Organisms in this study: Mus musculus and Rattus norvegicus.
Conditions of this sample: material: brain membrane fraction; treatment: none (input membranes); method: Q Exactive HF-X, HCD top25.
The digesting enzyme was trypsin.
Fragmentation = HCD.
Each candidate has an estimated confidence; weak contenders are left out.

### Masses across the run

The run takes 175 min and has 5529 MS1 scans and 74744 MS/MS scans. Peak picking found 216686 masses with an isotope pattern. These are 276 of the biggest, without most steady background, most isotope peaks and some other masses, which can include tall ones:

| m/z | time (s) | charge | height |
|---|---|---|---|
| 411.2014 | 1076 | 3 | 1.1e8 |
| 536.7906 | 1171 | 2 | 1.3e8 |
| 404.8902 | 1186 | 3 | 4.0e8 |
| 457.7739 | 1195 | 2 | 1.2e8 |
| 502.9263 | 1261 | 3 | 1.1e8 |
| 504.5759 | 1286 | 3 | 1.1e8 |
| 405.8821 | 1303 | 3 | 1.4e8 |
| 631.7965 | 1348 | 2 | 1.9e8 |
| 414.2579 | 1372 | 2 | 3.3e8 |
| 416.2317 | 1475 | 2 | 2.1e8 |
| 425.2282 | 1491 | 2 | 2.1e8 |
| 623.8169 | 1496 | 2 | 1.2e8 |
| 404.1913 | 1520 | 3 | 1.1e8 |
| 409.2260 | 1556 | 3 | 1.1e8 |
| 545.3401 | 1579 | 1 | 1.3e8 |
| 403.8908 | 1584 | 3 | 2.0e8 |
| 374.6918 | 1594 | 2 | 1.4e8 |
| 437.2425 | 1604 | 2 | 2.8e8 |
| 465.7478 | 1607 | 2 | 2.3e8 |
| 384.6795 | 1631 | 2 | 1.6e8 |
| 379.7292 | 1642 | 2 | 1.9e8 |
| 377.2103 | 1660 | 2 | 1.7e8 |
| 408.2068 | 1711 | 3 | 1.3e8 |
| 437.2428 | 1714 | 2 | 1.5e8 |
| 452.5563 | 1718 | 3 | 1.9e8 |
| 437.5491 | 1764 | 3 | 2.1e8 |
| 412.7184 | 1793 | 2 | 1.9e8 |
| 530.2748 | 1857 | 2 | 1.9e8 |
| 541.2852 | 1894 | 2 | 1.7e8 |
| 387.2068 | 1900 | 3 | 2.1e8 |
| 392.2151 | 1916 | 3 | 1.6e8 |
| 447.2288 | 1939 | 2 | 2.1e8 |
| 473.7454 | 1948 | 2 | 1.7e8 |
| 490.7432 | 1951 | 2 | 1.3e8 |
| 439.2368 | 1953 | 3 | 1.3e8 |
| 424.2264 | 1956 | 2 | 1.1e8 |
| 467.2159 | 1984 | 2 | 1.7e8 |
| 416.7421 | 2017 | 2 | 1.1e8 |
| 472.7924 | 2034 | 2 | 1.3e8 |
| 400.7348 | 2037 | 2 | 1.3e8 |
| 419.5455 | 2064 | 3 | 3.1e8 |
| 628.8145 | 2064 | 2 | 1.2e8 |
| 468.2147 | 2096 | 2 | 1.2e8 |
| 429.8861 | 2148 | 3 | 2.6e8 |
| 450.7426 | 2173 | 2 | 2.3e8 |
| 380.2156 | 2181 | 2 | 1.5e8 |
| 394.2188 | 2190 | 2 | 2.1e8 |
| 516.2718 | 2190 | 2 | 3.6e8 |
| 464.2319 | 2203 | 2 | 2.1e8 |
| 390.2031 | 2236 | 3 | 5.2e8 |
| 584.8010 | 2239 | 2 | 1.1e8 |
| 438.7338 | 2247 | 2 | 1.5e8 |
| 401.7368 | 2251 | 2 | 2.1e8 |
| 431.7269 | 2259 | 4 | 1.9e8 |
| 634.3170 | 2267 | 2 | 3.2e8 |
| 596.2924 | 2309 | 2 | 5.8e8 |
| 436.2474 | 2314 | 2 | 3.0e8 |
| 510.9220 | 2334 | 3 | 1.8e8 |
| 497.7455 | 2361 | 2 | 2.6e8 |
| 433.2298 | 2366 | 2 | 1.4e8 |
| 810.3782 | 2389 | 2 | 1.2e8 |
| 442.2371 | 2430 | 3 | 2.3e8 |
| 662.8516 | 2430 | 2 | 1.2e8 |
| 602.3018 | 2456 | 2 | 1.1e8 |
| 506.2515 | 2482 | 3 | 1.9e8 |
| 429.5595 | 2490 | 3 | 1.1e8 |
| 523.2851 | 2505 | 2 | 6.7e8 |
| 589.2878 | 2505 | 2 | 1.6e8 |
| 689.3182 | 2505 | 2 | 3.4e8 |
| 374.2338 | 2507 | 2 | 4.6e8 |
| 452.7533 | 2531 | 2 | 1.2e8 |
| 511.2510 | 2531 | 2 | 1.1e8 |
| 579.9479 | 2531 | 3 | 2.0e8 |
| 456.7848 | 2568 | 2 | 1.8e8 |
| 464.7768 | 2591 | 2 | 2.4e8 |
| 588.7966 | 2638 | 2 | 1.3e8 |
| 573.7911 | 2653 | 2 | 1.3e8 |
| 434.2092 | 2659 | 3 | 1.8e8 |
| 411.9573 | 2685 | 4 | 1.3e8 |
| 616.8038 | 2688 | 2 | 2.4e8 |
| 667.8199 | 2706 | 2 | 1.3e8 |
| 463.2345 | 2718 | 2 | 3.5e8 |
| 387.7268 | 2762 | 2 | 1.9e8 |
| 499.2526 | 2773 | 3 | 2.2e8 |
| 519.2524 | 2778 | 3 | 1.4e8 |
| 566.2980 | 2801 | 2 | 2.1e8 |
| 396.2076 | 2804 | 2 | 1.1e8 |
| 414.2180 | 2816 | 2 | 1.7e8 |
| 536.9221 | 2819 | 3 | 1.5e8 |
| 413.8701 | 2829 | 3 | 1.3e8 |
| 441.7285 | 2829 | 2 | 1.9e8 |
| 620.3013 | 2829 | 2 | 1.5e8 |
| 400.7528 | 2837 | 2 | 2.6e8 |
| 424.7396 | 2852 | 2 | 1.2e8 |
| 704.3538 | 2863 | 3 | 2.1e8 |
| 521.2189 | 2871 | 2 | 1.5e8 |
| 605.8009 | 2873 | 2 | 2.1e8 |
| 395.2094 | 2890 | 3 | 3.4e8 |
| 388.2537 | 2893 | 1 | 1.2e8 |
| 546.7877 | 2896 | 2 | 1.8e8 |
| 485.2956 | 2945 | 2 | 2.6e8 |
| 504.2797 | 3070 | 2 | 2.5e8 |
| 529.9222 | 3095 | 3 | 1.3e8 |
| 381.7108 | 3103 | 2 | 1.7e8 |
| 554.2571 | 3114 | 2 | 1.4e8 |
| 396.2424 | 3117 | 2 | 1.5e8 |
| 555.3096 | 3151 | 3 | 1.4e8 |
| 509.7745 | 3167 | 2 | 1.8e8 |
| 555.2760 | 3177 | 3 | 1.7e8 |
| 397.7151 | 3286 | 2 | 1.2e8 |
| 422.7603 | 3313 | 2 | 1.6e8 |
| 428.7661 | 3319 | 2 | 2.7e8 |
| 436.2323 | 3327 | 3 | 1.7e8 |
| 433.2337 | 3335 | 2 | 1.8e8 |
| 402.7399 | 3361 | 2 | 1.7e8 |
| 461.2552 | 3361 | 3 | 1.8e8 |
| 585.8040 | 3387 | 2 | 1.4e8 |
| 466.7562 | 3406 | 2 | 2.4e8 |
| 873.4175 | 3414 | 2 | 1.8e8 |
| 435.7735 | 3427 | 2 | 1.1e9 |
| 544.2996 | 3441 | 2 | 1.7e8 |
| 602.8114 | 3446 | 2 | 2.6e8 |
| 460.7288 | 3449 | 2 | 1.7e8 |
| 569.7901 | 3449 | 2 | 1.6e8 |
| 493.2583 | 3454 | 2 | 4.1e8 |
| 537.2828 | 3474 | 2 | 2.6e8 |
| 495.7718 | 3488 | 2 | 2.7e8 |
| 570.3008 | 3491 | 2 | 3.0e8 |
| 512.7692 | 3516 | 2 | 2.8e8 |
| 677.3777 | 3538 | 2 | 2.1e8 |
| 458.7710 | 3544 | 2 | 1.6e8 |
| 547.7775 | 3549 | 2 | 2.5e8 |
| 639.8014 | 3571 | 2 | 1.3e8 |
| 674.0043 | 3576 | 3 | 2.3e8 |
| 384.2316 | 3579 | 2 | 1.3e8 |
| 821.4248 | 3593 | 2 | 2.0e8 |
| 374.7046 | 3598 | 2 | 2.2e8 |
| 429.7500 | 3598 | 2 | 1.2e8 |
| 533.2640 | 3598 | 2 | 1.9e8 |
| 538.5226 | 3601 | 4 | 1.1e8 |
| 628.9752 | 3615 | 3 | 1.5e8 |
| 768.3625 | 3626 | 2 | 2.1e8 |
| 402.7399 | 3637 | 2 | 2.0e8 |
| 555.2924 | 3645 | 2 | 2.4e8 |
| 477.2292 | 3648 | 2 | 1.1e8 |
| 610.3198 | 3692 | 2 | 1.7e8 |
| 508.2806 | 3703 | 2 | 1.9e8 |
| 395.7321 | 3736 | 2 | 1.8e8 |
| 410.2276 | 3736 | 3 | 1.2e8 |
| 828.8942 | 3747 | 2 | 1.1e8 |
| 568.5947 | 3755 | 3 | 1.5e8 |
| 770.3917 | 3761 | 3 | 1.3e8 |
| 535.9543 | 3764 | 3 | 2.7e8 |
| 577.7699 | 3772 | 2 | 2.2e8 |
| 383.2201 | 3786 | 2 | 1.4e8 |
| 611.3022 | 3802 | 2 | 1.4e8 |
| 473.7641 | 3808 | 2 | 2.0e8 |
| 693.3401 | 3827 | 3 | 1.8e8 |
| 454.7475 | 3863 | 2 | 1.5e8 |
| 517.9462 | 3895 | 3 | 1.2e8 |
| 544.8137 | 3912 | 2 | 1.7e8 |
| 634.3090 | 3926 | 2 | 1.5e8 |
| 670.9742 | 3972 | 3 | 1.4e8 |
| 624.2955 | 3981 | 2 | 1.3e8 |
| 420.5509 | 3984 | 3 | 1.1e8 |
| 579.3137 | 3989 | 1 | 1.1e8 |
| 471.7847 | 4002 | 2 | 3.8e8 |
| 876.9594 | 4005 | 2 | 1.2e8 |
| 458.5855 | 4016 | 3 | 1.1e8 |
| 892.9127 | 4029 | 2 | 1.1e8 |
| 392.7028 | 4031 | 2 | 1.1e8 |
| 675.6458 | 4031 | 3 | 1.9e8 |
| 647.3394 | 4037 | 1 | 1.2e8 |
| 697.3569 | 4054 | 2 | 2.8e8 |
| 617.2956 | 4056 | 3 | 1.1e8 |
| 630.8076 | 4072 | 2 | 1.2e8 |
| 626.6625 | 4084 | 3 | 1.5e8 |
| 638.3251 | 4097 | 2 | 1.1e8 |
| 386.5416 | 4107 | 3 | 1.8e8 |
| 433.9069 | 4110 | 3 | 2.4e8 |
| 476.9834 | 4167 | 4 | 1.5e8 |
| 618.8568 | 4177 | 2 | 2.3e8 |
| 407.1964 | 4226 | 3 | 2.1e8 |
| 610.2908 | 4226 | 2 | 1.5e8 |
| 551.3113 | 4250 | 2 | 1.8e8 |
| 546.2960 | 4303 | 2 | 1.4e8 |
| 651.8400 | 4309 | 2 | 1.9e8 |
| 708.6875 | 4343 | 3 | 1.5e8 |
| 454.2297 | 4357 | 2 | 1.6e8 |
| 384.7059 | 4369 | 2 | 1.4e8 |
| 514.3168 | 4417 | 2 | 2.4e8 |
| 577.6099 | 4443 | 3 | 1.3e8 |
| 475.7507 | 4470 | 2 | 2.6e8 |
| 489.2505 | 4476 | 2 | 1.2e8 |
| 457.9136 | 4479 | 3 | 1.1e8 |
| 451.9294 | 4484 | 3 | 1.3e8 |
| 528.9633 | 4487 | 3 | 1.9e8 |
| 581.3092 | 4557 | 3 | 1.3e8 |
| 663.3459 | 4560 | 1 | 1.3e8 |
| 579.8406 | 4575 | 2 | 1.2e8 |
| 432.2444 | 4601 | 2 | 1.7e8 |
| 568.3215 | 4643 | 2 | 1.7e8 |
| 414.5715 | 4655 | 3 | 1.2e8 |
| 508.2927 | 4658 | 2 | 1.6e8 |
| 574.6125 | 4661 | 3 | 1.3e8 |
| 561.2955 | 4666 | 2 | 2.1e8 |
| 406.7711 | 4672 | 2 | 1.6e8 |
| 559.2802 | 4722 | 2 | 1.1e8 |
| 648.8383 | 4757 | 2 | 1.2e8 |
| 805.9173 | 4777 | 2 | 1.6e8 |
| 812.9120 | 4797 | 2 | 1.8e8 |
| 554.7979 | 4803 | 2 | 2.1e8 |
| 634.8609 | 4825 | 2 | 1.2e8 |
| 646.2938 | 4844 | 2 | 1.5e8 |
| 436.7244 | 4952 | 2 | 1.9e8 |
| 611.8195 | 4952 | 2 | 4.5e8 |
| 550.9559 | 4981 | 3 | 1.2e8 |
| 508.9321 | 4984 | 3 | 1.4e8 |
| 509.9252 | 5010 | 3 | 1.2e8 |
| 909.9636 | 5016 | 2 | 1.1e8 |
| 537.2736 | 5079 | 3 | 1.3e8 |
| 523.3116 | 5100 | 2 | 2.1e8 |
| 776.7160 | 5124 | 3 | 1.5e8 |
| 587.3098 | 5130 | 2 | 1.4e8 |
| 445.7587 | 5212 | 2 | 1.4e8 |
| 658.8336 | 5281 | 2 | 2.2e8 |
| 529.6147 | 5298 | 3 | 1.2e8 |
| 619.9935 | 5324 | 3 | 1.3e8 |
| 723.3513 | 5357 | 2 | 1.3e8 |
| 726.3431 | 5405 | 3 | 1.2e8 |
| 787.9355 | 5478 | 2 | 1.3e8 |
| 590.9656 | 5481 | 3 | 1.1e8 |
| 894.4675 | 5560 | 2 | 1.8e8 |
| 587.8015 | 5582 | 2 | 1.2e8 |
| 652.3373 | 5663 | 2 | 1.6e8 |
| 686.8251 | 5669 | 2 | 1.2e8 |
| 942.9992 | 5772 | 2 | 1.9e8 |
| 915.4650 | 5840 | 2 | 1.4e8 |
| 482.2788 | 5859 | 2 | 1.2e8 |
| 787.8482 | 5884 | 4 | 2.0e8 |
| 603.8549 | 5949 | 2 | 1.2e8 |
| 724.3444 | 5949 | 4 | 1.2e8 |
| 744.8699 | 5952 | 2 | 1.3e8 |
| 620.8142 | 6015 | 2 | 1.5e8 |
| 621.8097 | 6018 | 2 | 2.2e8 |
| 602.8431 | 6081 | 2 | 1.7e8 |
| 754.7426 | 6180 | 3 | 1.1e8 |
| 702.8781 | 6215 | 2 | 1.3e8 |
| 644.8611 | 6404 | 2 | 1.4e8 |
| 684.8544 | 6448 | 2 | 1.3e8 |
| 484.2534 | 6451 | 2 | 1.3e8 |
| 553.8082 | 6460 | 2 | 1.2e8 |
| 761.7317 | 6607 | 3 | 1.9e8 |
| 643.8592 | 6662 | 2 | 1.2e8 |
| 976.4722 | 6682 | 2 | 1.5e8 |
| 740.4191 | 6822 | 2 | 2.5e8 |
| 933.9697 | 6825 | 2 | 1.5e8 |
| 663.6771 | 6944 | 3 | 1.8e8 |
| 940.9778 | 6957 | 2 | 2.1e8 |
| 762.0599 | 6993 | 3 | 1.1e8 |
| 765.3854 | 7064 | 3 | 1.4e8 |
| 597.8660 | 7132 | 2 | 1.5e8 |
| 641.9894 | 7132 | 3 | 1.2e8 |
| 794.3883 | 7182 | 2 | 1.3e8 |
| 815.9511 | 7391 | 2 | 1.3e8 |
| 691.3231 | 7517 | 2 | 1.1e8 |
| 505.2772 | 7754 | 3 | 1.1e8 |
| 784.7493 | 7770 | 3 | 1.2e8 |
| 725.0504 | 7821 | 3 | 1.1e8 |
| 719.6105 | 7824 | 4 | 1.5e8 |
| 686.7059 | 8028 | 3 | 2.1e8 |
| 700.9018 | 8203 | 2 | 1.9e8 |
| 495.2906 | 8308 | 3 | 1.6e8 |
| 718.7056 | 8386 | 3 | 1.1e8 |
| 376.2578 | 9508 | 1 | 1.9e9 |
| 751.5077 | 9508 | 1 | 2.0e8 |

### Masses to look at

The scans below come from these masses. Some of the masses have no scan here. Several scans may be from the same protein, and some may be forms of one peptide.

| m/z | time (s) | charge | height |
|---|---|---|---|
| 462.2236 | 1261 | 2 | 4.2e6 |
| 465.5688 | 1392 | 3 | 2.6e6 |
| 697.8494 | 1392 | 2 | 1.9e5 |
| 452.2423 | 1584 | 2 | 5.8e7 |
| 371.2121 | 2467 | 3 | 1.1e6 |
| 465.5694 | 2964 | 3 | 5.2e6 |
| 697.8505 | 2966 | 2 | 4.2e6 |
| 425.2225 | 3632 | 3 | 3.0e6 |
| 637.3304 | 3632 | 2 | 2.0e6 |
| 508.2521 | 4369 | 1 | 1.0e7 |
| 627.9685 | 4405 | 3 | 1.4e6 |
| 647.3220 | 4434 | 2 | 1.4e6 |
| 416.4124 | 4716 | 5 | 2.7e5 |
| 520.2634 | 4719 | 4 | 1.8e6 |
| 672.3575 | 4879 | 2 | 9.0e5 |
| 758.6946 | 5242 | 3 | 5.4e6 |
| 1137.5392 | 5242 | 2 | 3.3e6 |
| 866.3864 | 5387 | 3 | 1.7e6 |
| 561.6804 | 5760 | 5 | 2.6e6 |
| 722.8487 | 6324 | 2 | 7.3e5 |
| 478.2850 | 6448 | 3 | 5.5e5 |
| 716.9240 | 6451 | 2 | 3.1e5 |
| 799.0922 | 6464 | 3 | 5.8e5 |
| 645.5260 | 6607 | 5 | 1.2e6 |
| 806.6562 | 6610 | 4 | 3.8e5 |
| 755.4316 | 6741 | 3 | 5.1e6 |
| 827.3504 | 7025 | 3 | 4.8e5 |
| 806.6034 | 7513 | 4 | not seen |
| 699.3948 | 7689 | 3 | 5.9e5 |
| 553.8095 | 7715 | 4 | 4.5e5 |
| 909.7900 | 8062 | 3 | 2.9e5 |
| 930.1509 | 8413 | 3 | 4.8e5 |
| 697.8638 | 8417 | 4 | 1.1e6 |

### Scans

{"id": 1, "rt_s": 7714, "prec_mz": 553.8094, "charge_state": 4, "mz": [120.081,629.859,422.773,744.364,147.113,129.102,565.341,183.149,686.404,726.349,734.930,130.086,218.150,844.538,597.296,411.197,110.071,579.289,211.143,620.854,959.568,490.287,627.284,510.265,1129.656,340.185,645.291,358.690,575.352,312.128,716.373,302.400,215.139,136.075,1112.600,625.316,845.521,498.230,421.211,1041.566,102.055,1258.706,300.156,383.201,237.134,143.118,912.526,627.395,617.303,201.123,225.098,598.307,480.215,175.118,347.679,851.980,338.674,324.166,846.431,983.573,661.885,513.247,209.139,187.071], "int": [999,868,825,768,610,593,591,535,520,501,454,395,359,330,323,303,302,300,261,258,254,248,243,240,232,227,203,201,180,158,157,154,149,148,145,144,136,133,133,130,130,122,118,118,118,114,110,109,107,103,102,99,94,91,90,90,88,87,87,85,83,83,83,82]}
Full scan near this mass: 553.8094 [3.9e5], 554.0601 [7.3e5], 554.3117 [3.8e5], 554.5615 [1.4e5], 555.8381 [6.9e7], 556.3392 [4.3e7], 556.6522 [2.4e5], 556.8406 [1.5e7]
Shortlist: {"VSSHVSFPLEGLDLRPFLAK": "99%"}
Marked peaks:
- immonium E, 102.055
- immonium H, 110.071
- immonium F, 120.081
- y(1)-H2O, 129.102
- y(1)-NH3, 130.086
- y(1), 147.113
- PL-CO internal, 183.149
- EG internal, 187.071
- y(2)-NH3, 201.123
- HV-CO internal, 209.139
- PL internal, 211.143
- y(2), 218.150
- SH internal, 225.098
- HV internal, 237.134
- LEG internal, 300.156
- SSH internal, 312.128
- SHV internal, 324.166
- PLE internal, 340.185
- a(4), 383.201
- b(4), 411.197
- b(8)++, 421.211
- y(7)++, 422.773
- y(13)+++, 490.287
- b(5), 510.265
- y(10)++, 565.341
- y(5), 575.352
- b(6)-H2O, 579.289
- b(6), 597.296
- b(6) isotope, 598.307
- y(11)-H2O++, 620.854
- PLEGLD internal, 625.316
- y(11)++, 629.859
- y(12)++, 686.404
- a(7), 716.373
- b(7)-H2O, 726.349
- y(13)++, 734.930
- b(7), 744.364
- y(7), 844.538
- y(15)++, 851.980
- y(8), 959.568
- y(10), 1129.656
- y(11), 1258.706

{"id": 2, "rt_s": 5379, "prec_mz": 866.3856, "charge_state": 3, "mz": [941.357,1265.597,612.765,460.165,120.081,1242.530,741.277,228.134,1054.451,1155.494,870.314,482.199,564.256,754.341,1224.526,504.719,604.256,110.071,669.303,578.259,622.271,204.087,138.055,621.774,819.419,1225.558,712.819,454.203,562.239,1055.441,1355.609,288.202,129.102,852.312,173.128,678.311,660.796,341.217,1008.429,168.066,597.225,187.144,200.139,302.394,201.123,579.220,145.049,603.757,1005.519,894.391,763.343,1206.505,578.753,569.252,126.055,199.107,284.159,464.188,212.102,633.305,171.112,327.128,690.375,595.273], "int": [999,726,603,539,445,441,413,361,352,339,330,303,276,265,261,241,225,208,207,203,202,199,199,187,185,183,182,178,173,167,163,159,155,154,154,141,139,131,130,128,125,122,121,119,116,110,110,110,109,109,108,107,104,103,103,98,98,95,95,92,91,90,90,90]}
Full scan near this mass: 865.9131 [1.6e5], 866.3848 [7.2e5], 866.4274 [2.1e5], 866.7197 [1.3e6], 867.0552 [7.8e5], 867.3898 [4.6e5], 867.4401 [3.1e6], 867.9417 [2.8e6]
Shortlist: {"TPSELHNDNFSLSTIAEGSHPNDD": "99%"}
Marked peaks:
- immonium H, 110.071
- immonium F, 120.081
- a(2), 171.112
- SL-CO internal, 173.128
- b(2), 199.107
- SL internal, 201.123
- PN internal, 212.102
- PND internal, 327.128
- y(4), 460.165
- HPND internal, 464.188
- b(9)++, 504.719
- b(10)-H2O++, 569.252
- b(10)++, 578.259
- b(10)++ isotope, 578.753
- y(5)-H2O, 579.220
- y(5), 597.225
- b(11)-H2O++, 612.765
- b(11)++, 621.774
- b(11)++ isotope, 622.271
- b(12)-H2O++, 669.303
- b(12)++, 678.311
- b(13)-H2O++, 712.819
- y(7), 741.277
- b(14)-H2O++, 763.343
- y(8)-H2O, 852.312
- y(8), 870.314
- b(8), 894.391
- y(9), 941.357
- b(9), 1008.429
- y(10), 1054.451
- y(10) isotope, 1055.441
- b(10), 1155.494
- b(11)-H2O, 1224.526
- b(11), 1242.530
- b(12), 1355.609

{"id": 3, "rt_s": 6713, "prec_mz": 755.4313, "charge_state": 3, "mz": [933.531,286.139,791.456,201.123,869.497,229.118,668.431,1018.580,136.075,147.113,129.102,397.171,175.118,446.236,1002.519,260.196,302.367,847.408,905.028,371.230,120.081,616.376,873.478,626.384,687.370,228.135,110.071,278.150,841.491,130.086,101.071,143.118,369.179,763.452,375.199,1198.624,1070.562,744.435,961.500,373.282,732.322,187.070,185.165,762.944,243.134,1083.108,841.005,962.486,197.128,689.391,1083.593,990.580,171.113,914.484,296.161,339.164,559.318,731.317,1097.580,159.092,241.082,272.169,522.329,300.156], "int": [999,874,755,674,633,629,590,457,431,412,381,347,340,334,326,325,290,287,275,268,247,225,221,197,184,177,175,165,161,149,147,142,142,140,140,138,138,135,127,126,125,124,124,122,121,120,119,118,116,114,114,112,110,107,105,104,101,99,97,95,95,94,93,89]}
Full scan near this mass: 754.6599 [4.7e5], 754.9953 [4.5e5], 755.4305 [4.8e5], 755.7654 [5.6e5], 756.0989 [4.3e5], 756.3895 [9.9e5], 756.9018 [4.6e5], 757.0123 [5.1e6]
Shortlist: {"VEGLGAGVGGAGRPFGLTPPTILK": "99%"}
Marked peaks:
- immonium F, 120.081
- y(1)-H2O, 129.102
- y(1)-NH3, 130.086
- GL-CO internal, 143.118
- y(1), 147.113
- GL internal, 171.113
- EG internal, 187.070
- a(2), 201.123
- GLG internal, 228.135
- b(2), 229.118
- y(2), 260.196
- TPP-H2O internal, 278.150
- b(3), 286.139
- TPP internal, 296.161
- EGL internal, 300.156
- y(3), 373.282
- PPTIL internal, 522.329
- y(6), 668.431
- y(15)++, 762.944
- y(15)++ isotope, 763.452
- y(16)++, 791.456
- y(17)++, 841.005
- y(18)++, 869.497
- y(19)++, 905.028
- y(20)++, 933.531
- y(22)++, 1018.580
- y(23)++, 1083.108
- y(23)++ isotope, 1083.593

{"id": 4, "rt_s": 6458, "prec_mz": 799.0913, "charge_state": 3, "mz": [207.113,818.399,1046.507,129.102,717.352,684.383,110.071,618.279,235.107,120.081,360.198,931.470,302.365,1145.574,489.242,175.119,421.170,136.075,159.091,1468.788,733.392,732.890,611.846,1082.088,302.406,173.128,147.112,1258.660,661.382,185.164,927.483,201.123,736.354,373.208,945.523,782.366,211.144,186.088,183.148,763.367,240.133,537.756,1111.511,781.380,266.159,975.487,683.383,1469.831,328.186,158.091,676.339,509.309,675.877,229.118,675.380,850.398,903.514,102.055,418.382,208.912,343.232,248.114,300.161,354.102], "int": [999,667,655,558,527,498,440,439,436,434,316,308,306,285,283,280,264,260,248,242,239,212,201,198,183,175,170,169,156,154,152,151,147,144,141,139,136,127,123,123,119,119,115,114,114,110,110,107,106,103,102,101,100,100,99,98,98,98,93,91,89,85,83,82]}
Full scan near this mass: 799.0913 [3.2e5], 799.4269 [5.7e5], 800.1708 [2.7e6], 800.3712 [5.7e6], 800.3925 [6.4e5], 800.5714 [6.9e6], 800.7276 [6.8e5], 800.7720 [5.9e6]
Shortlist: {"SFADLQHKPLLVDLTVEEGQR": "99%"}
Marked peaks:
- immonium E, 102.055
- immonium H, 110.071
- immonium F, 120.081
- y(1)-NH3, 158.091
- TV-CO internal, 173.128
- y(1), 175.119
- PL-CO internal, 183.148
- GQ internal, 186.088
- TV internal, 201.123
- a(2), 207.113
- PL internal, 211.144
- DL internal, 229.118
- b(2), 235.107
- HK internal, 266.159
- LVD internal, 328.186
- y(3), 360.198
- b(4), 421.170
- y(4), 489.242
- y(5), 618.279
- b(12)++, 675.380
- b(12)++ isotope, 675.877
- y(6), 717.352
- b(13)++, 732.890
- b(13)++ isotope, 733.392
- y(7), 818.399
- y(8), 931.470
- y(9), 1046.507
- y(10), 1145.574
- y(11), 1258.660
- y(13), 1468.788

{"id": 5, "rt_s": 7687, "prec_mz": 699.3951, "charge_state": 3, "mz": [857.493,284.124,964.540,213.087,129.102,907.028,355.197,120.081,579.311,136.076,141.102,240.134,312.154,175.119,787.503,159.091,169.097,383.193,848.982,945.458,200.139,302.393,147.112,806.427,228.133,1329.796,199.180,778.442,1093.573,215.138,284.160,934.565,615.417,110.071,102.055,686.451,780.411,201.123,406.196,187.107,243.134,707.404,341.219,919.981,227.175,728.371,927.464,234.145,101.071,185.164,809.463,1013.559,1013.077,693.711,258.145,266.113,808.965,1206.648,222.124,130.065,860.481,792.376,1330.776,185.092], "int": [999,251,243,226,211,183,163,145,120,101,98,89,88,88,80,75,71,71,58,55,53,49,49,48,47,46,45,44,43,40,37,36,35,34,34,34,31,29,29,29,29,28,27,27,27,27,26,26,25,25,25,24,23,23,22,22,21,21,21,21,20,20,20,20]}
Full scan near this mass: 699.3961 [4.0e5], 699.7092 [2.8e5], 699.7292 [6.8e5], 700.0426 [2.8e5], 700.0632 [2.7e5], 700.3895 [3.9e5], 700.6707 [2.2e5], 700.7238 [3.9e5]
Shortlist: {"APDVPMRPGQLFTATLLLR": "99%"}
Marked peaks:
- immonium Q, 101.071
- immonium F, 120.081
- a(2), 141.102
- b(2), 169.097
- y(1), 175.119
- PD-CO internal, 185.092
- LL-CO internal, 199.180
- PD internal, 213.087
- TL internal, 215.138
- LL internal, 227.175
- b(3)-H2O, 266.113
- b(3), 284.124
- PDV internal, 312.154
- a(4), 355.197
- b(4), 383.193
- y(5), 615.417
- y(6), 686.451
- parent-NH3+++, 693.711
- y(7), 787.503
- y(14)++, 808.965
- y(14)++ isotope, 809.463
- y(15)-NH3++, 848.982
- y(15)++, 857.493
- y(16)++, 907.028
- y(8), 934.565
- y(17)++, 964.540
- y(18)++, 1013.077
- y(12), 1329.796

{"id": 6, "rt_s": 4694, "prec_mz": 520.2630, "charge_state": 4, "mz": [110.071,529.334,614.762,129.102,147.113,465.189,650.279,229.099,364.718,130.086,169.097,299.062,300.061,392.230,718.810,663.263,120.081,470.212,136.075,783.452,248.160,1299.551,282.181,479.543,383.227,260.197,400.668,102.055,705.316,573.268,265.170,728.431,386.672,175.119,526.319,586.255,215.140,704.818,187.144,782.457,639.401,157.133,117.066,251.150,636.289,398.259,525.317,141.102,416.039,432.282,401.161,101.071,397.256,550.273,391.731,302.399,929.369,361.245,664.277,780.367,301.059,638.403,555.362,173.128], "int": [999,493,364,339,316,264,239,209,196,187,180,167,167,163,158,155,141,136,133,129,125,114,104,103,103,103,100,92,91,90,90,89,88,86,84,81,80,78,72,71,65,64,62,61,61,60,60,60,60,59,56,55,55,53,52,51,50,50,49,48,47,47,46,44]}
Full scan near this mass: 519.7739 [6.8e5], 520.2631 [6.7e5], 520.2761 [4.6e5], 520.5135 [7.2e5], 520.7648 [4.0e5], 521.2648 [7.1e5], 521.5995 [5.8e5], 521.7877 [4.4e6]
Shortlist: {"DRFEDHEIEGAHLPALTK": "99%"}
Marked peaks:
- immonium E, 102.055
- immonium H, 110.071
- immonium F, 120.081
- y(1)-H2O, 129.102
- y(1)-NH3, 130.086
- PA-CO internal, 141.102
- y(1), 147.113
- PA internal, 169.097
- LT-CO internal, 187.144
- LT internal, 215.140
- y(2), 248.160
- HL internal, 251.150
- y(5)++, 265.170
- LPA internal, 282.181
- y(3), 361.245
- PALT internal, 383.227
- b(6)++, 400.668
- y(4), 432.282
- b(7)++, 465.189
- b(12)+++, 479.543
- y(5), 529.334
- b(15)+++, 573.268
- b(9)++, 586.255
- b(10)++, 614.762
- b(11)++, 650.279
- b(5), 663.263
- b(5) isotope, 664.277
- b(12)++, 718.810
- b(7), 929.369
- b(11), 1299.551

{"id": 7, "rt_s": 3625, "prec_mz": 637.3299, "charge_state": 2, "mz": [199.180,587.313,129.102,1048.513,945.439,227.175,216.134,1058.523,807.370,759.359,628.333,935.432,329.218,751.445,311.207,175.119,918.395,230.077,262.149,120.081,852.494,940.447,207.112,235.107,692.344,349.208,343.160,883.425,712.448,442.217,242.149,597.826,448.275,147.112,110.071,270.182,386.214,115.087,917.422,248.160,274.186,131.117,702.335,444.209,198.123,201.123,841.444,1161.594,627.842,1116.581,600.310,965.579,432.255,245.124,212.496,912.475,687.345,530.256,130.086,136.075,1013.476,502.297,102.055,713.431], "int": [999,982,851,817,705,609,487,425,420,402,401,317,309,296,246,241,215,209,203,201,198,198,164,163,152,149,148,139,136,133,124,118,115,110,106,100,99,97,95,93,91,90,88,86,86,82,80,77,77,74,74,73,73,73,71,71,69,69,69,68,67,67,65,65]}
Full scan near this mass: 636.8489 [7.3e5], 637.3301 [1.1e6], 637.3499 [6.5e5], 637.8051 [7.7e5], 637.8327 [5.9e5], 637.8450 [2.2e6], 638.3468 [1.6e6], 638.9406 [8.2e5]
Shortlist: {"SKLWGDPVESR": "99%"}
Marked peaks:
- immonium E, 102.055
- y(1), 175.119
- b(2)-H2O, 198.123
- b(2), 216.134
- y(2)-NH3, 245.124
- y(2), 262.149
- b(3)-H2O, 311.207
- b(3), 329.218
- y(6)-NH3++, 343.160
- y(5), 587.313
- b(6), 687.345
- y(6), 702.335
- y(7), 759.359
- y(8), 945.439
- y(9), 1058.523
Probably mixed in: IILQDEDVTTK [z=2] - y(1) 147.112, b(2) 227.175, y(2) 248.160, y(3) 349.208, y(4) 448.275, y(6) 692.344, y(7) 807.370, y(8) 935.432, y(9) 1048.513, y(10) 1161.594

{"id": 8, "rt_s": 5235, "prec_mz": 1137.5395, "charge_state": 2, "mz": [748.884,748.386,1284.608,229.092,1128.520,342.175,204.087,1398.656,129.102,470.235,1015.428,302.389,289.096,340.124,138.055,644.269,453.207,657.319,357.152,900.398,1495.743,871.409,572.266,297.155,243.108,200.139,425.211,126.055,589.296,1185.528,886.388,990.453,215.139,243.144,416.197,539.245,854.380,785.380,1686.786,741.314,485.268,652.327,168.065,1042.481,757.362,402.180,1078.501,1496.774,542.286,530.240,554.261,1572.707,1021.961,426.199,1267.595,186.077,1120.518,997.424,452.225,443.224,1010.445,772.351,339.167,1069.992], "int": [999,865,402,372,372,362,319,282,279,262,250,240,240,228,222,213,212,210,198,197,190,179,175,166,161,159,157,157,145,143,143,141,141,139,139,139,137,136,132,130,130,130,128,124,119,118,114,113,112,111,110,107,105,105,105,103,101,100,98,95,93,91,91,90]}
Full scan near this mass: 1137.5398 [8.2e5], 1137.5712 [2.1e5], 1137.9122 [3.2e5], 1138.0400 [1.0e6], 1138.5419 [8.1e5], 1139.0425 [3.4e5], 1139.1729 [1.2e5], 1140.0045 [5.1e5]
Shortlist: {"LEGGKGDQDDLGVNC(pam)LQNNLT": "90%"}
Marked peaks:
- a(2), 215.139
- GGK internal, 243.144
- b(4)-H2O, 339.167
- NNL internal, 342.175
- QNN internal, 357.152
- NC(pam)L internal, 402.180
- C(pam)LQ internal, 416.197
- y(4)-H2O, 443.224
- LQNN internal, 470.235
- b(5), 485.268
- NC(pam)LQ internal, 530.240
- b(6), 542.286
- y(5)-NH3, 572.266
- y(5), 589.296
- b(7), 657.319
- b(8), 785.380
- b(9), 900.398
- y(8), 990.453
- b(10)-H2O, 997.424
- b(10), 1015.428
- b(11), 1128.520
- b(12), 1185.528
- b(13)-NH3, 1267.595
- b(13), 1284.608
- b(14), 1398.656
- b(15), 1572.707

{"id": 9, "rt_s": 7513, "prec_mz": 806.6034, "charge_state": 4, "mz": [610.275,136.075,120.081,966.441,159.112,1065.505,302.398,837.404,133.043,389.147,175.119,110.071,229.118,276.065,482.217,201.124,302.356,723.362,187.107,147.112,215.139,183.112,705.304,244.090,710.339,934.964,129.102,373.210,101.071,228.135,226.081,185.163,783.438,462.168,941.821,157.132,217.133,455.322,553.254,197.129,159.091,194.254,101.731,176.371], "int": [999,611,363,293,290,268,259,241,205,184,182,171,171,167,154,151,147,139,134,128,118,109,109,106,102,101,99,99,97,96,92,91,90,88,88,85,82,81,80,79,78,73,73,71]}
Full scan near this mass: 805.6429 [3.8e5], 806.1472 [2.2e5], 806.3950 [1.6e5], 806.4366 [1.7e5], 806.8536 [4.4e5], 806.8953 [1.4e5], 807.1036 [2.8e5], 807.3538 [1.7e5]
Shortlist: {"SVC(cam)DLFPSYC(cam)HNGGQC(cam)YLVENIGAFC(cam)R": "90%"}
Marked peaks:
- immonium Q, 101.071
- immonium H, 110.071
- immonium F, 120.081
- immonium C(cam), 133.043
- immonium Y, 136.075
- a(2), 159.112
- y(1), 175.119
- b(2), 187.107
- DL-CO internal, 201.124
- EN-H2O internal, 226.081
- NI internal, 228.135
- DL internal, 229.118
- EN internal, 244.090
- C(cam)D internal, 276.065
- C(cam)DL internal, 389.147
- b(4), 462.168
- y(3), 482.217
- y(4), 553.254
- y(5), 610.275
- y(6), 723.362
- y(7), 837.404
- y(8), 966.441
- y(9), 1065.505

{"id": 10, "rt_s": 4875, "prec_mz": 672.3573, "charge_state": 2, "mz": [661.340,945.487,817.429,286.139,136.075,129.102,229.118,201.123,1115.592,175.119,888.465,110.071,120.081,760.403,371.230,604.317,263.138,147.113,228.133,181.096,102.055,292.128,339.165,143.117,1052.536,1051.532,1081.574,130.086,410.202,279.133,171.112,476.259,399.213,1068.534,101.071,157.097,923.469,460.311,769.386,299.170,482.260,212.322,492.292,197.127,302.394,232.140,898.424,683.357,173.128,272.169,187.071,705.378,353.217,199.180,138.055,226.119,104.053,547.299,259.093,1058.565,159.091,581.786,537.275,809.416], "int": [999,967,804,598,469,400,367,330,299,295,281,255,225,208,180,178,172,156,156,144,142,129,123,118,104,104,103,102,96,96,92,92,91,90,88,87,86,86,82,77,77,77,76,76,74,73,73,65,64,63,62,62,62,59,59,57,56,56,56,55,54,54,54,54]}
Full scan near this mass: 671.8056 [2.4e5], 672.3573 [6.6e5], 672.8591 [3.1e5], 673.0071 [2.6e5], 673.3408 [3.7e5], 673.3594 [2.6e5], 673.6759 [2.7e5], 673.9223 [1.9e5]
Shortlist: {"VEGLGAGVGGAGRPF": "99%"}
Marked peaks:
- immonium E, 102.055
- immonium F, 120.081
- GV-CO internal, 129.102
- GL-CO internal, 143.117
- GV internal, 157.097
- GL internal, 171.112
- EG internal, 187.071
- a(2), 201.123
- GLG internal, 228.133
- b(2), 229.118
- y(2), 263.138
- b(3), 286.139
- GLGA internal, 299.170
- y(4), 476.259
- y(5), 547.299
- y(6), 604.317
- y(7), 661.340
- y(8), 760.403
- y(9), 817.429
- y(10), 888.465
- y(11), 945.487
- y(12), 1058.565
- b(13), 1081.574
- y(13), 1115.592

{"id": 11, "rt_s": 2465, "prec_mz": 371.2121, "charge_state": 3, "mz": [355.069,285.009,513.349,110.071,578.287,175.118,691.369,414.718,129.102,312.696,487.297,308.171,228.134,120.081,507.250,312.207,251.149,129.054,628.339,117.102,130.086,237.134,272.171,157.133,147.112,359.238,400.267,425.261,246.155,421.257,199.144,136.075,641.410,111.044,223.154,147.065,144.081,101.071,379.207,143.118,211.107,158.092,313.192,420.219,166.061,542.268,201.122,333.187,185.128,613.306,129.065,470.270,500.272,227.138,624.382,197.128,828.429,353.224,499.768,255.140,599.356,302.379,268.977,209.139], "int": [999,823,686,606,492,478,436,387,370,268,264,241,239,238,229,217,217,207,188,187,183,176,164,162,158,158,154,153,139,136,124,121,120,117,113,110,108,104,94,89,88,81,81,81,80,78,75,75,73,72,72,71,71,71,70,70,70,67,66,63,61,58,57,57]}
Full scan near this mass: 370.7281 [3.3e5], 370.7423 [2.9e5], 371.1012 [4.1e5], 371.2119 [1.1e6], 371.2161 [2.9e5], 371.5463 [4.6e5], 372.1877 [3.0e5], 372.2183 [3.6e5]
Shortlist: {"LAVHLASSSAR": "99%"}
Marked peaks:
- immonium H, 110.071
- a(2), 157.133
- y(1)-NH3, 158.092
- y(1), 175.118
- b(2), 185.128
- y(2), 246.155
- AVH internal, 308.171
- y(3), 333.187
- y(8)++, 414.718
- y(4), 420.219
- b(4), 421.257
- y(10)++, 499.768
- y(10)++ isotope, 500.272
- y(5), 507.250
- y(6), 578.287
- y(7), 691.369
- y(8), 828.429

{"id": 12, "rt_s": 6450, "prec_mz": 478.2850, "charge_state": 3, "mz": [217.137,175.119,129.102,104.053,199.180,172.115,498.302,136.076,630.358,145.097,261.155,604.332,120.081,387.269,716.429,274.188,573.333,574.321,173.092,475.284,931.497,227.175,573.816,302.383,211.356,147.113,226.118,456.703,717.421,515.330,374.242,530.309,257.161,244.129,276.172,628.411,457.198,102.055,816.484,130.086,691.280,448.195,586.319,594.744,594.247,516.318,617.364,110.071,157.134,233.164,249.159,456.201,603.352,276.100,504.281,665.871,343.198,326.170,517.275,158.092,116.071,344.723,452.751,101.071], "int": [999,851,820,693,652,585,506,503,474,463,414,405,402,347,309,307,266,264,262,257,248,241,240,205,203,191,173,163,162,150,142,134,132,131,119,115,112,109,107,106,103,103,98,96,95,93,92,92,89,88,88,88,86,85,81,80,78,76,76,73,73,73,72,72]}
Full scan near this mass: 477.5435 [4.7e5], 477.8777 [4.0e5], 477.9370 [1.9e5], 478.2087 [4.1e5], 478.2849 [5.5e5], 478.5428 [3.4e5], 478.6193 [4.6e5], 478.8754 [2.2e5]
Shortlist: {"ILFKDVIETINK": "99%"}
Marked peaks:
- immonium E, 102.055
- immonium F, 120.081
- y(1)-H2O, 129.102
- y(1)-NH3, 130.086
- y(1), 147.113
- a(2), 199.180
- b(2), 227.175
- y(2)-NH3, 244.129
- y(2), 261.155
- KDV internal, 343.198
- b(3), 374.242
- y(4), 475.284
- LFKD internal, 504.281
- b(9)++, 530.309
- y(5)-H2O, 586.319
- y(5), 604.332
- b(5), 617.364
- b(6), 716.429
- y(6), 717.421
- y(7), 816.484
- y(8), 931.497

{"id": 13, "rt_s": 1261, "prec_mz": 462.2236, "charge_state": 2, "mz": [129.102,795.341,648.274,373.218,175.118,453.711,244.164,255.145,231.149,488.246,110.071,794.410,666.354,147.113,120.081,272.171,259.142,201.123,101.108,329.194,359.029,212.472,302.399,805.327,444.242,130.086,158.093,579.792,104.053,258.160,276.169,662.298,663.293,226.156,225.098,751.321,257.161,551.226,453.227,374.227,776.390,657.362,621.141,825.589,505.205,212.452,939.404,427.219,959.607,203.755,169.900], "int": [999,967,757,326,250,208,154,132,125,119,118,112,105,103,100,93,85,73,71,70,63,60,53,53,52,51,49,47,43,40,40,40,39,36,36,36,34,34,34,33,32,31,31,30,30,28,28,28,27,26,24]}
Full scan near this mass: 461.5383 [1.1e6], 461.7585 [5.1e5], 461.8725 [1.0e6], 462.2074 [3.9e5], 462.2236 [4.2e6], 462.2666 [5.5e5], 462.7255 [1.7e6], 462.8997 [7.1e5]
Shortlist: {"KFC(cam)DTPR": "99%"}
Marked peaks:
- a(1), 101.108
- immonium F, 120.081
- y(1)-NH3, 158.093
- y(1), 175.118
- y(2)-NH3, 255.145
- b(2)-H2O, 258.160
- b(2)-NH3, 259.142
- y(2), 272.171
- b(2), 276.169
- y(3), 373.218
- y(3) isotope, 374.227
- parent-NH3++, 453.711
- y(4), 488.246
- b(4), 551.226
- y(5), 648.274
- y(6), 795.341

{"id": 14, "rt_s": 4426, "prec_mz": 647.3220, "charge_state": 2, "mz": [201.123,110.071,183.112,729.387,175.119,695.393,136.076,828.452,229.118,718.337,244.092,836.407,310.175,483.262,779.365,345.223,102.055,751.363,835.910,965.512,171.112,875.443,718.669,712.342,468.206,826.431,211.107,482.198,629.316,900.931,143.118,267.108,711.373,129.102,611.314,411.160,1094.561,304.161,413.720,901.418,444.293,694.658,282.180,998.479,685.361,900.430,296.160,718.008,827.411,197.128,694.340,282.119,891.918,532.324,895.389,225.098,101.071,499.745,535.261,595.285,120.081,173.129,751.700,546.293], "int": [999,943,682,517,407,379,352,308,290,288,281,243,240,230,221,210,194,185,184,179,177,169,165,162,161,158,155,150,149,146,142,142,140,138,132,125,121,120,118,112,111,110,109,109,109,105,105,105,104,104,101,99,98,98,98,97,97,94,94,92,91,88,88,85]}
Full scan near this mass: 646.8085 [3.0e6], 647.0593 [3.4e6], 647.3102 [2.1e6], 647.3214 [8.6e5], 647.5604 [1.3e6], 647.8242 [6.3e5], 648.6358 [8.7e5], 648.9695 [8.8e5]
Shortlist: {"(pyro)-QIAGDMGGHVGIR": "99%"}
Marked peaks:
- immonium Q, 101.071
- immonium H, 110.071
- y(1), 175.119
- a(2), 197.128
- AGD internal, 244.092
- b(3), 296.160
- y(3), 345.223
- y(8)++, 413.720
- y(4), 444.293
- b(5), 468.206
- y(10)++, 499.745
- y(11)++, 535.261
- y(7), 695.393
- y(8), 826.431
- y(10), 998.479

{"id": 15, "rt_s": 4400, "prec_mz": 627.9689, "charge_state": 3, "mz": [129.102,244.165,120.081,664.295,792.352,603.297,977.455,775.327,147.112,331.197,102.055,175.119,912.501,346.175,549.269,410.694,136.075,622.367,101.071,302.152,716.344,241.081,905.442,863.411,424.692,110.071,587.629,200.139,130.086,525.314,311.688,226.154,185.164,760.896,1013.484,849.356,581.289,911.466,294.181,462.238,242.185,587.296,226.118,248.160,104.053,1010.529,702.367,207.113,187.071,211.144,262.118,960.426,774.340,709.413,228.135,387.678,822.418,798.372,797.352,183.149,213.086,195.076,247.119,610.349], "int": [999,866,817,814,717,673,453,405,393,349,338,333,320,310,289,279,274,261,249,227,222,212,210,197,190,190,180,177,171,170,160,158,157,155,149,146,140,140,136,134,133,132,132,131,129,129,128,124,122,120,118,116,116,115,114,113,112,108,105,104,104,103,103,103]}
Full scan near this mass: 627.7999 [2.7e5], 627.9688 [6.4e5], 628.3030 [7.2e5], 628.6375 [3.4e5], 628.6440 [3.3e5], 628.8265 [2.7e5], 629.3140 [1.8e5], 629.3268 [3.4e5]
Shortlist: {"LKEEESFNIQN(deam)SMSPK": "98%"}
Marked peaks:
- immonium Q, 101.071
- immonium E, 102.055
- immonium M, 104.053
- immonium F, 120.081
- y(1)-H2O, 129.102
- y(1)-NH3, 130.086
- y(1), 147.112
- NI-CO internal, 200.139
- y(2)-H2O, 226.154
- NI internal, 228.135
- b(2), 242.185
- y(2), 244.165
- FN internal, 262.118
- y(3), 331.197
- y(7)-H2O++, 387.678
- y(4), 462.238
- y(5), 549.269
- y(6), 664.295
- b(6), 716.344
- y(7)-H2O, 774.340
- y(7)-NH3, 775.327
- y(7), 792.352
- b(7), 863.411
- y(8), 905.442
- b(8)-NH3, 960.426
- b(8), 977.455

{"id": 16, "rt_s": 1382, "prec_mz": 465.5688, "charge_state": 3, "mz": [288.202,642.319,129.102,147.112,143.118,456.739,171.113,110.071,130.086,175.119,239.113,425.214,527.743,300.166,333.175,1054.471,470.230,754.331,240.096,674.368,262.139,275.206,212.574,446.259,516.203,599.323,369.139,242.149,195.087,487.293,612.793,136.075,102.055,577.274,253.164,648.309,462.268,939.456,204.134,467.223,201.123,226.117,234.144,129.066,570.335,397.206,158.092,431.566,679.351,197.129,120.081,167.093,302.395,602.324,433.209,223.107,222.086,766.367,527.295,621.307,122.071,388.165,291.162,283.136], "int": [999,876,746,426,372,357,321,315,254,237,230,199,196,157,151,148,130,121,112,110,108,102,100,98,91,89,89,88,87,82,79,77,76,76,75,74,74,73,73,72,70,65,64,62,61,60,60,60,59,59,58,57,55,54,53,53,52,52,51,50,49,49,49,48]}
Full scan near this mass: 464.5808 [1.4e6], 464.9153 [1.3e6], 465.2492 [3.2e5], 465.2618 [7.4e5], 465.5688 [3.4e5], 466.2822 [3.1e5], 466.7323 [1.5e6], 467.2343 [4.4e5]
Shortlist: {"RAIDGVTFSEGDK": "90%"}
Marked peaks:
- immonium E, 102.055
- immonium F, 120.081
- y(1)-H2O, 129.102
- y(1)-NH3, 130.086
- y(1), 147.112
- b(3)++, 171.113
- y(2), 262.139
- y(8)-NH3++, 433.209
- y(9)++, 470.230
- y(10)++, 527.743
- y(9), 939.456
- y(10), 1054.471

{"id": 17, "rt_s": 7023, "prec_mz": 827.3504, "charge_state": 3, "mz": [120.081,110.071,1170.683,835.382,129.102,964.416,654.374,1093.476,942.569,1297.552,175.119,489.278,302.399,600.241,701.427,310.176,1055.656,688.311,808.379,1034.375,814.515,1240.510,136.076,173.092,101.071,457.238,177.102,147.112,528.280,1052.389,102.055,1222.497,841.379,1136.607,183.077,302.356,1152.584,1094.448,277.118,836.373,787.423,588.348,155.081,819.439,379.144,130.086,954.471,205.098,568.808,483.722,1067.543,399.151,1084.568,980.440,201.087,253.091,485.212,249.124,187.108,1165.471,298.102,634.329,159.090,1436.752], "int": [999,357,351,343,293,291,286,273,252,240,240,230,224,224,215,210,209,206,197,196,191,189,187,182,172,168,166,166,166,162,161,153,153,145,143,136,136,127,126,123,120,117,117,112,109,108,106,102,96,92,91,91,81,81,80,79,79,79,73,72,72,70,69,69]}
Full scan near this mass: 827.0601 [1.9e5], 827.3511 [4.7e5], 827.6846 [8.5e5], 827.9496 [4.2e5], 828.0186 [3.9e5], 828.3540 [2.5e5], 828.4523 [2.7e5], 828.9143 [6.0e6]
Shortlist: {"EADTDDHQGTLGFEEFC(cam)AFYK": "99%"}
Marked peaks:
- immonium Q, 101.071
- a(1), 102.055
- immonium H, 110.071
- immonium F, 120.081
- y(1)-H2O, 129.102
- y(1)-NH3, 130.086
- immonium Y, 136.076
- y(1), 147.112
- a(2), 173.092
- GF-CO internal, 177.102
- b(2)-H2O, 183.077
- b(2), 201.087
- GF internal, 205.098
- FE-CO internal, 249.124
- DH internal, 253.091
- FE internal, 277.118
- b(3)-H2O, 298.102
- y(2), 310.176
- FC(cam)A internal, 379.144
- b(4)-H2O, 399.151
- y(3), 457.238
- y(4), 528.280
- y(5), 688.311
- y(6), 835.382
- y(6) isotope, 836.373
- y(7), 964.416
- b(10)-H2O, 1052.389
- y(8), 1093.476
- b(11)-H2O, 1165.471
- b(12)-H2O, 1222.497
- b(12), 1240.510
- y(10), 1297.552

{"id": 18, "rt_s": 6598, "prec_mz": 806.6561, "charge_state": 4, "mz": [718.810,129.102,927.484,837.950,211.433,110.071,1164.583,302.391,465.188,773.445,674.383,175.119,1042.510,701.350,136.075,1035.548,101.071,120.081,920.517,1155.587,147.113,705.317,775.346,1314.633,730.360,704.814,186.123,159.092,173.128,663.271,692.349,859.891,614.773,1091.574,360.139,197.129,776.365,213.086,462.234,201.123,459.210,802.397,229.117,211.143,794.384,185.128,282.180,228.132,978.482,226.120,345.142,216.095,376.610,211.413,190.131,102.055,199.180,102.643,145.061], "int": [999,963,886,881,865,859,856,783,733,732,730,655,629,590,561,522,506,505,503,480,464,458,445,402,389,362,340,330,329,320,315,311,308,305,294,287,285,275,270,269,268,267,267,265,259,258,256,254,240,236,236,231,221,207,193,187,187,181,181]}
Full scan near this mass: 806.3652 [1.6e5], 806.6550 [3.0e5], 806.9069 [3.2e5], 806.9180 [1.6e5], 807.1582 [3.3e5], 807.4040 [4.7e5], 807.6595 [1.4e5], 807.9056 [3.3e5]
Against scan 6, the neutral mass is about 1145.57 Da heavier. The peaks in common include that scan's b(5), b(7)++, b(10)++ and b(12)++. Moved by the same mass, divided by the ion's charge: that scan's y(5)++ to 837.950 (y(15)++ here).
Shortlist: {"DRFEDHEIEGAHLPALTKEDFVELGVTR": "90%"}
Marked peaks:
- immonium E, 102.055
- immonium H, 110.071
- immonium F, 120.081
- y(1), 175.119
- LPA internal, 282.180
- b(7)++, 465.188
- b(10)++, 614.773
- b(5), 663.271
- y(6), 674.383
- b(12)++, 718.810
- b(19)+++, 730.360
- y(7), 773.445
- b(13)++, 775.346
- parent-NH3++++, 802.397
- y(15)++, 837.950
- y(8), 920.517
- y(9), 1035.548
- y(20)++, 1091.574
- y(10), 1164.583
Probably mixed in: ETEVIDPQDLLEGR [z=2] - b(3) 360.139, b(4) 459.210, y(8) 927.484, y(9) 1042.510, y(10) 1155.587

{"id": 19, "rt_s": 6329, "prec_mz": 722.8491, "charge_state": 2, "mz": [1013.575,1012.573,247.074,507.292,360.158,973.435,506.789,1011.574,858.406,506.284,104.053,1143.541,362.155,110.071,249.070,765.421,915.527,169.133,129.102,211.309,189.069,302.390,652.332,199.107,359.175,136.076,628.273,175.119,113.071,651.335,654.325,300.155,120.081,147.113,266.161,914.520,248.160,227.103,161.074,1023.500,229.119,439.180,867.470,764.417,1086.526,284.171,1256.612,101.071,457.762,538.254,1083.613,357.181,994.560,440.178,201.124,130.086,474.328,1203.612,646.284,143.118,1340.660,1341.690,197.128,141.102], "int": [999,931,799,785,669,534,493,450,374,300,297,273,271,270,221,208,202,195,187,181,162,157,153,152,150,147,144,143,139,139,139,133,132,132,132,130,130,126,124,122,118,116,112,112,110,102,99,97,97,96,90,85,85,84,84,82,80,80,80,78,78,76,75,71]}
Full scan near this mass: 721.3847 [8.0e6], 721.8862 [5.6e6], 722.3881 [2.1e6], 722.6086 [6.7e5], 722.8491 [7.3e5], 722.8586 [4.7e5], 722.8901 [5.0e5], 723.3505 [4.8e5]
Shortlist: {"GMLGIDGFTNYTR": "99%"}
Marked peaks:
- immonium M, 104.053
- immonium F, 120.081
- immonium Y, 136.076
- a(2), 161.074
- y(1), 175.119
- b(2), 189.069
- b(4), 359.175
- y(5), 654.325
- y(7), 858.406
- y(8), 973.435
- y(9), 1086.526
- y(10), 1143.541
- y(11), 1256.612
Probably mixed in: MDLAPPEDVLLTK [z=2] - y(1) 147.113, b(2) 247.074, y(2) 248.160, b(3) 360.158, y(4) 474.328, y(8) 914.520, y(9) 1011.574

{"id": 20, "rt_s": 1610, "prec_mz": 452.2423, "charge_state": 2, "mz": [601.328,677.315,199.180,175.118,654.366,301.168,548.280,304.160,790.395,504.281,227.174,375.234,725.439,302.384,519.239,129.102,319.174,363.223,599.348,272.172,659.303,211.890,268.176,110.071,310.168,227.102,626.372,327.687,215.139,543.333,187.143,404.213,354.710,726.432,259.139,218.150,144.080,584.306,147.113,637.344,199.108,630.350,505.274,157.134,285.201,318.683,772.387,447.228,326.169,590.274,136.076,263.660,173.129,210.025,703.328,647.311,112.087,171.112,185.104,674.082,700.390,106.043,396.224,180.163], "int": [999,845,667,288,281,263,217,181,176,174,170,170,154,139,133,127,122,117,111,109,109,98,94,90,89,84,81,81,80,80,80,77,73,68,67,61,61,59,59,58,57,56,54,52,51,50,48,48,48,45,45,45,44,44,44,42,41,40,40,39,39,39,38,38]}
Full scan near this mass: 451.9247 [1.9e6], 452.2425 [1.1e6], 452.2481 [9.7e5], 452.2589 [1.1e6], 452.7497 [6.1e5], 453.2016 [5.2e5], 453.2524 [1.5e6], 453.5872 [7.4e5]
Shortlist: unidentified

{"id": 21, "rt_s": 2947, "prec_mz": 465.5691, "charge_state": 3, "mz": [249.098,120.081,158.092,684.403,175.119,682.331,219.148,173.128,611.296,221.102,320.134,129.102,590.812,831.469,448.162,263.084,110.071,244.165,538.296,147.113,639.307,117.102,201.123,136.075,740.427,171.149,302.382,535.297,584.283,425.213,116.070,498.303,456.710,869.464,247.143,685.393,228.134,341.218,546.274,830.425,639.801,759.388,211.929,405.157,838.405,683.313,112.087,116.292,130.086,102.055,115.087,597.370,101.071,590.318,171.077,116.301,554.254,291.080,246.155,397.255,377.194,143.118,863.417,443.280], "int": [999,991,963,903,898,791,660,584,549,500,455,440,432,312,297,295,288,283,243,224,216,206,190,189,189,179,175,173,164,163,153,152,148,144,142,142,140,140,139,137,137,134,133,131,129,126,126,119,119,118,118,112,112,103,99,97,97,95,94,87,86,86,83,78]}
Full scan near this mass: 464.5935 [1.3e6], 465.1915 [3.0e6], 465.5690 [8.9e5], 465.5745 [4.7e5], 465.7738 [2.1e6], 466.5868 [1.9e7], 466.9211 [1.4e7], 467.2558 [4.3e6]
Shortlist: {"RAIDGVTFSEGDK": "90%"}
Marked peaks:
- immonium E, 102.055
- immonium R-NH3, 112.087
- immonium F, 120.081
- y(1)-H2O, 129.102
- y(1)-NH3, 130.086
- y(1), 147.113
- b(3), 341.218
- y(11)++, 584.283
- y(12)-NH3++, 611.296
- y(6), 682.331
Probably mixed in: VFSVTHIK [z=2] - b(2) 247.143, y(3) 397.255, y(4) 498.303, y(5) 597.370, y(6) 684.403, y(7) 831.469

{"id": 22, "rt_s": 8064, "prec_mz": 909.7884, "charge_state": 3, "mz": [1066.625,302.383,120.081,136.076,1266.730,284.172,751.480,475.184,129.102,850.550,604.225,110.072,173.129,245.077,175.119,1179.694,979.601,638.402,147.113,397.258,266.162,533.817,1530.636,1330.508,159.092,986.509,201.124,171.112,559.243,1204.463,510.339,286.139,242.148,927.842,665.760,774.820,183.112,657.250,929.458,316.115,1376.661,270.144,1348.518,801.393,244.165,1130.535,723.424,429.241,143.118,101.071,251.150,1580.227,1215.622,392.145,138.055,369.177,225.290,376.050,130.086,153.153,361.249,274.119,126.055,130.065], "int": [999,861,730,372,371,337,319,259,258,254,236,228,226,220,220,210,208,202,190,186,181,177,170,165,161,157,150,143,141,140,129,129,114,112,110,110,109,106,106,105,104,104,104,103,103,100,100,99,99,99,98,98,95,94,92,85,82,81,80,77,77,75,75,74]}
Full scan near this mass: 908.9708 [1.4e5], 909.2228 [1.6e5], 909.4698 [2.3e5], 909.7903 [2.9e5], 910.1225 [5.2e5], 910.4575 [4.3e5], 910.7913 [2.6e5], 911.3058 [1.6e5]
Shortlist: {"(pyro)-QTFDEADKNGDGSLSISEVLQLLHK": "99%"}
Marked peaks:
- immonium Q, 101.071
- immonium H, 110.072
- immonium F, 120.081
- y(1)-H2O, 129.102
- y(1)-NH3, 130.086
- y(1), 147.113
- SL-CO internal, 173.129
- SL-H2O internal, 183.112
- SL internal, 201.124
- LQ internal, 242.148
- DE internal, 245.077
- LH internal, 251.150
- y(2)-H2O, 266.162
- y(2), 284.172
- DEA internal, 316.115
- FDE internal, 392.145
- y(3), 397.258
- ISEV internal, 429.241
- b(4), 475.184
- y(4), 510.339
- y(9)++, 533.817
- b(5), 604.225
- y(5), 638.402
- b(6)-H2O, 657.250
- b(13)-H2O++, 665.760
- y(6), 751.480
- b(15)++, 774.820
- y(7), 850.550
- y(8), 979.601
- y(9), 1066.625
- y(10), 1179.694
- b(11), 1204.463
- y(11), 1266.730
- b(13)-H2O, 1330.508
- b(13), 1348.518
- b(15)-H2O, 1530.636

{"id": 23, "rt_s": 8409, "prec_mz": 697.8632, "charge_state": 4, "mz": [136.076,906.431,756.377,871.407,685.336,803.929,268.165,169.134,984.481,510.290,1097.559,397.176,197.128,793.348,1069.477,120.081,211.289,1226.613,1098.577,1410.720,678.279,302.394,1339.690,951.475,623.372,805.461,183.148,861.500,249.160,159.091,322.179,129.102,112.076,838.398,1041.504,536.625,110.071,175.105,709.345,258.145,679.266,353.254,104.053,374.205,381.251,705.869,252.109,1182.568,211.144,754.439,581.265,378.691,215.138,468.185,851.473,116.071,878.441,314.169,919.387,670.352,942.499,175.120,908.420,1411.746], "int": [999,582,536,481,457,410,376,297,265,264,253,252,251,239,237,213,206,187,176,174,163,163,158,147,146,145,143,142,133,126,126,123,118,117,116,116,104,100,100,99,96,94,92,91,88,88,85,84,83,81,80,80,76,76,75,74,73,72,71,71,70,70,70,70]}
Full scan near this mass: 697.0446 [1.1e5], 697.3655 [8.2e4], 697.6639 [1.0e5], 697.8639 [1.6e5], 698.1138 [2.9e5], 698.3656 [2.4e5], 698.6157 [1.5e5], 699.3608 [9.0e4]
Shortlist: {"NHDTLDPIYLPVALELLDAPEHFR": "99%"}
Marked peaks:
- immonium H, 110.071
- immonium F, 120.081
- immonium Y, 136.076
- PV-CO internal, 169.134
- y(1), 175.120
- PI-CO internal, 183.148
- PV internal, 197.128
- PI internal, 211.144
- TL internal, 215.138
- b(2), 252.109
- PVA internal, 268.165
- ALE internal, 314.169
- y(2), 322.179
- PIY internal, 374.205
- y(6)++, 378.691
- LPVA internal, 381.251
- b(7)++, 397.176
- b(4), 468.185
- PVALE internal, 510.290
- b(5), 581.265
- PVALEL internal, 623.372
- y(11)++, 670.352
- b(6)-H2O, 678.279
- b(6)-NH3, 679.266
- y(5), 685.336
- y(12)++, 705.869
- y(6), 756.377
- b(7), 793.348
- y(14)++, 803.929
- y(15)-H2O++, 851.473
- y(7), 871.407
- a(8), 878.441
- b(8), 906.431
- y(8), 984.481
- a(9), 1041.504
- b(9), 1069.477
- y(9), 1097.559
- y(9) isotope, 1098.577
- b(10), 1182.568
- y(10), 1226.613
- y(11), 1339.690
- y(12), 1410.720
- y(12) isotope, 1411.746

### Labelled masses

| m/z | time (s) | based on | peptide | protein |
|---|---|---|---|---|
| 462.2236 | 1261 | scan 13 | KFC(cam)DTPR | Cspg5 |
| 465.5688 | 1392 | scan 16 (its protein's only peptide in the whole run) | RAIDGVTFSEGDK | Ncam2 (rests on one peptide) |
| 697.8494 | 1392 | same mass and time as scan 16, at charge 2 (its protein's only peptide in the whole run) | RAIDGVTFSEGDK | Ncam2 (rests on one peptide) |
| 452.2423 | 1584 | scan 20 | unlabelled | - |
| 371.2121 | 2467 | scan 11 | LAVHLASSSAR | Usp20 |
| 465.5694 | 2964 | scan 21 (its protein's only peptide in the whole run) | RAIDGVTFSEGDK | Ncam2 (rests on one peptide) |
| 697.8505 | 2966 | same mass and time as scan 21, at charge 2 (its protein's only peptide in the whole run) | RAIDGVTFSEGDK | Ncam2 (rests on one peptide) |
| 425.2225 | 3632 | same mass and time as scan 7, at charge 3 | SKLWGDPVESR | Shank3 |
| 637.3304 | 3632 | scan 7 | SKLWGDPVESR | Shank3 |
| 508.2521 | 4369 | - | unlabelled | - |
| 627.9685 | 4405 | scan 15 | LKEEESFNIQN(deam)SMSPK | Cspg5 |
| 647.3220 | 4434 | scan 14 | (pyro)-QIAGDMGGHVGIR | Tmem132a |
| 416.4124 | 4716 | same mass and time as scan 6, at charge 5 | DRFEDHEIEGAHLPALTK | Shank3 |
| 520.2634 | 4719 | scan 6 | DRFEDHEIEGAHLPALTK | Shank3 |
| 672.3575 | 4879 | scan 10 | VEGLGAGVGGAGRPF | Shank3 |
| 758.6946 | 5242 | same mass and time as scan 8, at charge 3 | LEGGKGDQDDLGVNC(pam)LQNNLT | Cspg5 |
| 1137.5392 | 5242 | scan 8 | LEGGKGDQDDLGVNC(pam)LQNNLT | Cspg5 |
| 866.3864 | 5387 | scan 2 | TPSELHNDNFSLSTIAEGSHPNDD | a variant or close relative of Cspg5 |
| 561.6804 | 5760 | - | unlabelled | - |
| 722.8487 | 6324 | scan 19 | GMLGIDGFTNYTR | Plch2 |
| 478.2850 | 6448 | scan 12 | ILFKDVIETINK | Plch2 |
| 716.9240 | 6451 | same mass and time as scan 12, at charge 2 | ILFKDVIETINK | Plch2 |
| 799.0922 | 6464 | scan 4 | SFADLQHKPLLVDLTVEEGQR | Tnik |
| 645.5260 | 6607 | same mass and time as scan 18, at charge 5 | DRFEDHEIEGAHLPALTKEDFVELGVTR | Shank3 |
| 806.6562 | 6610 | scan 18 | DRFEDHEIEGAHLPALTKEDFVELGVTR | Shank3 |
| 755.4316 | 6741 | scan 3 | VEGLGAGVGGAGRPFGLTPPTILK | Shank3 |
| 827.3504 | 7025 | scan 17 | EADTDDHQGTLGFEEFC(cam)AFYK | Plch2 |
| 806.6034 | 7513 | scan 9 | SVC(cam)DLFPSYC(cam)HNGGQC(cam)YLVENIGAFC(cam)R | Cspg5 |
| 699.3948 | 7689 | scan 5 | APDVPMRPGQLFTATLLLR | Tmem132a |
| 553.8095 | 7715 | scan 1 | VSSHVSFPLEGLDLRPFLAK | Usp20 |
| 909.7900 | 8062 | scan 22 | (pyro)-QTFDEADKNGDGSLSISEVLQLLHK | Plch2 |
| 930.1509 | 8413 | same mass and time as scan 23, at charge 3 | NHDTLDPIYLPVALELLDAPEHFR | Tmem132a |
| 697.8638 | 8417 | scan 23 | NHDTLDPIYLPVALELLDAPEHFR | Tmem132a |

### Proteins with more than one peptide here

- Scans 1 and 11: 2 peptides of Ubiquitin carboxyl-terminal hydrolase 20 (Usp20, Q8C6M1). These scans cover residues 96-106 and 601-620 of its 916 residues.
- Scans 2, 8, 9, 13 and 15: 5 peptides of Chondroitin sulfate proteoglycan 5 (Cspg5, Q71M36) or of its close relatives.
- Scans 3, 6, 7, 10 and 18: 5 peptides of SH3 and multiple ankyrin repeat domains protein 3 (Shank3, Q4ACU6). These scans cover residues 1471-1481, 1587-1610 and 1686-1713 of its 1730 residues.
- Scans 5, 14 and 23: 3 peptides of Transmembrane protein 132A (Tmem132a, Q922P8). These scans cover residues 33-56, 256-274 and 791-803 of its 1018 residues.
- Scans 12, 17, 19 and 22: 4 peptides of 1-phosphatidylinositol 4,5-bisphosphate phosphodiesterase eta-2 (Plch2, A2AP18). These scans cover residues 250-274, 290-310, 372-384 and 468-479 of its 1501 residues.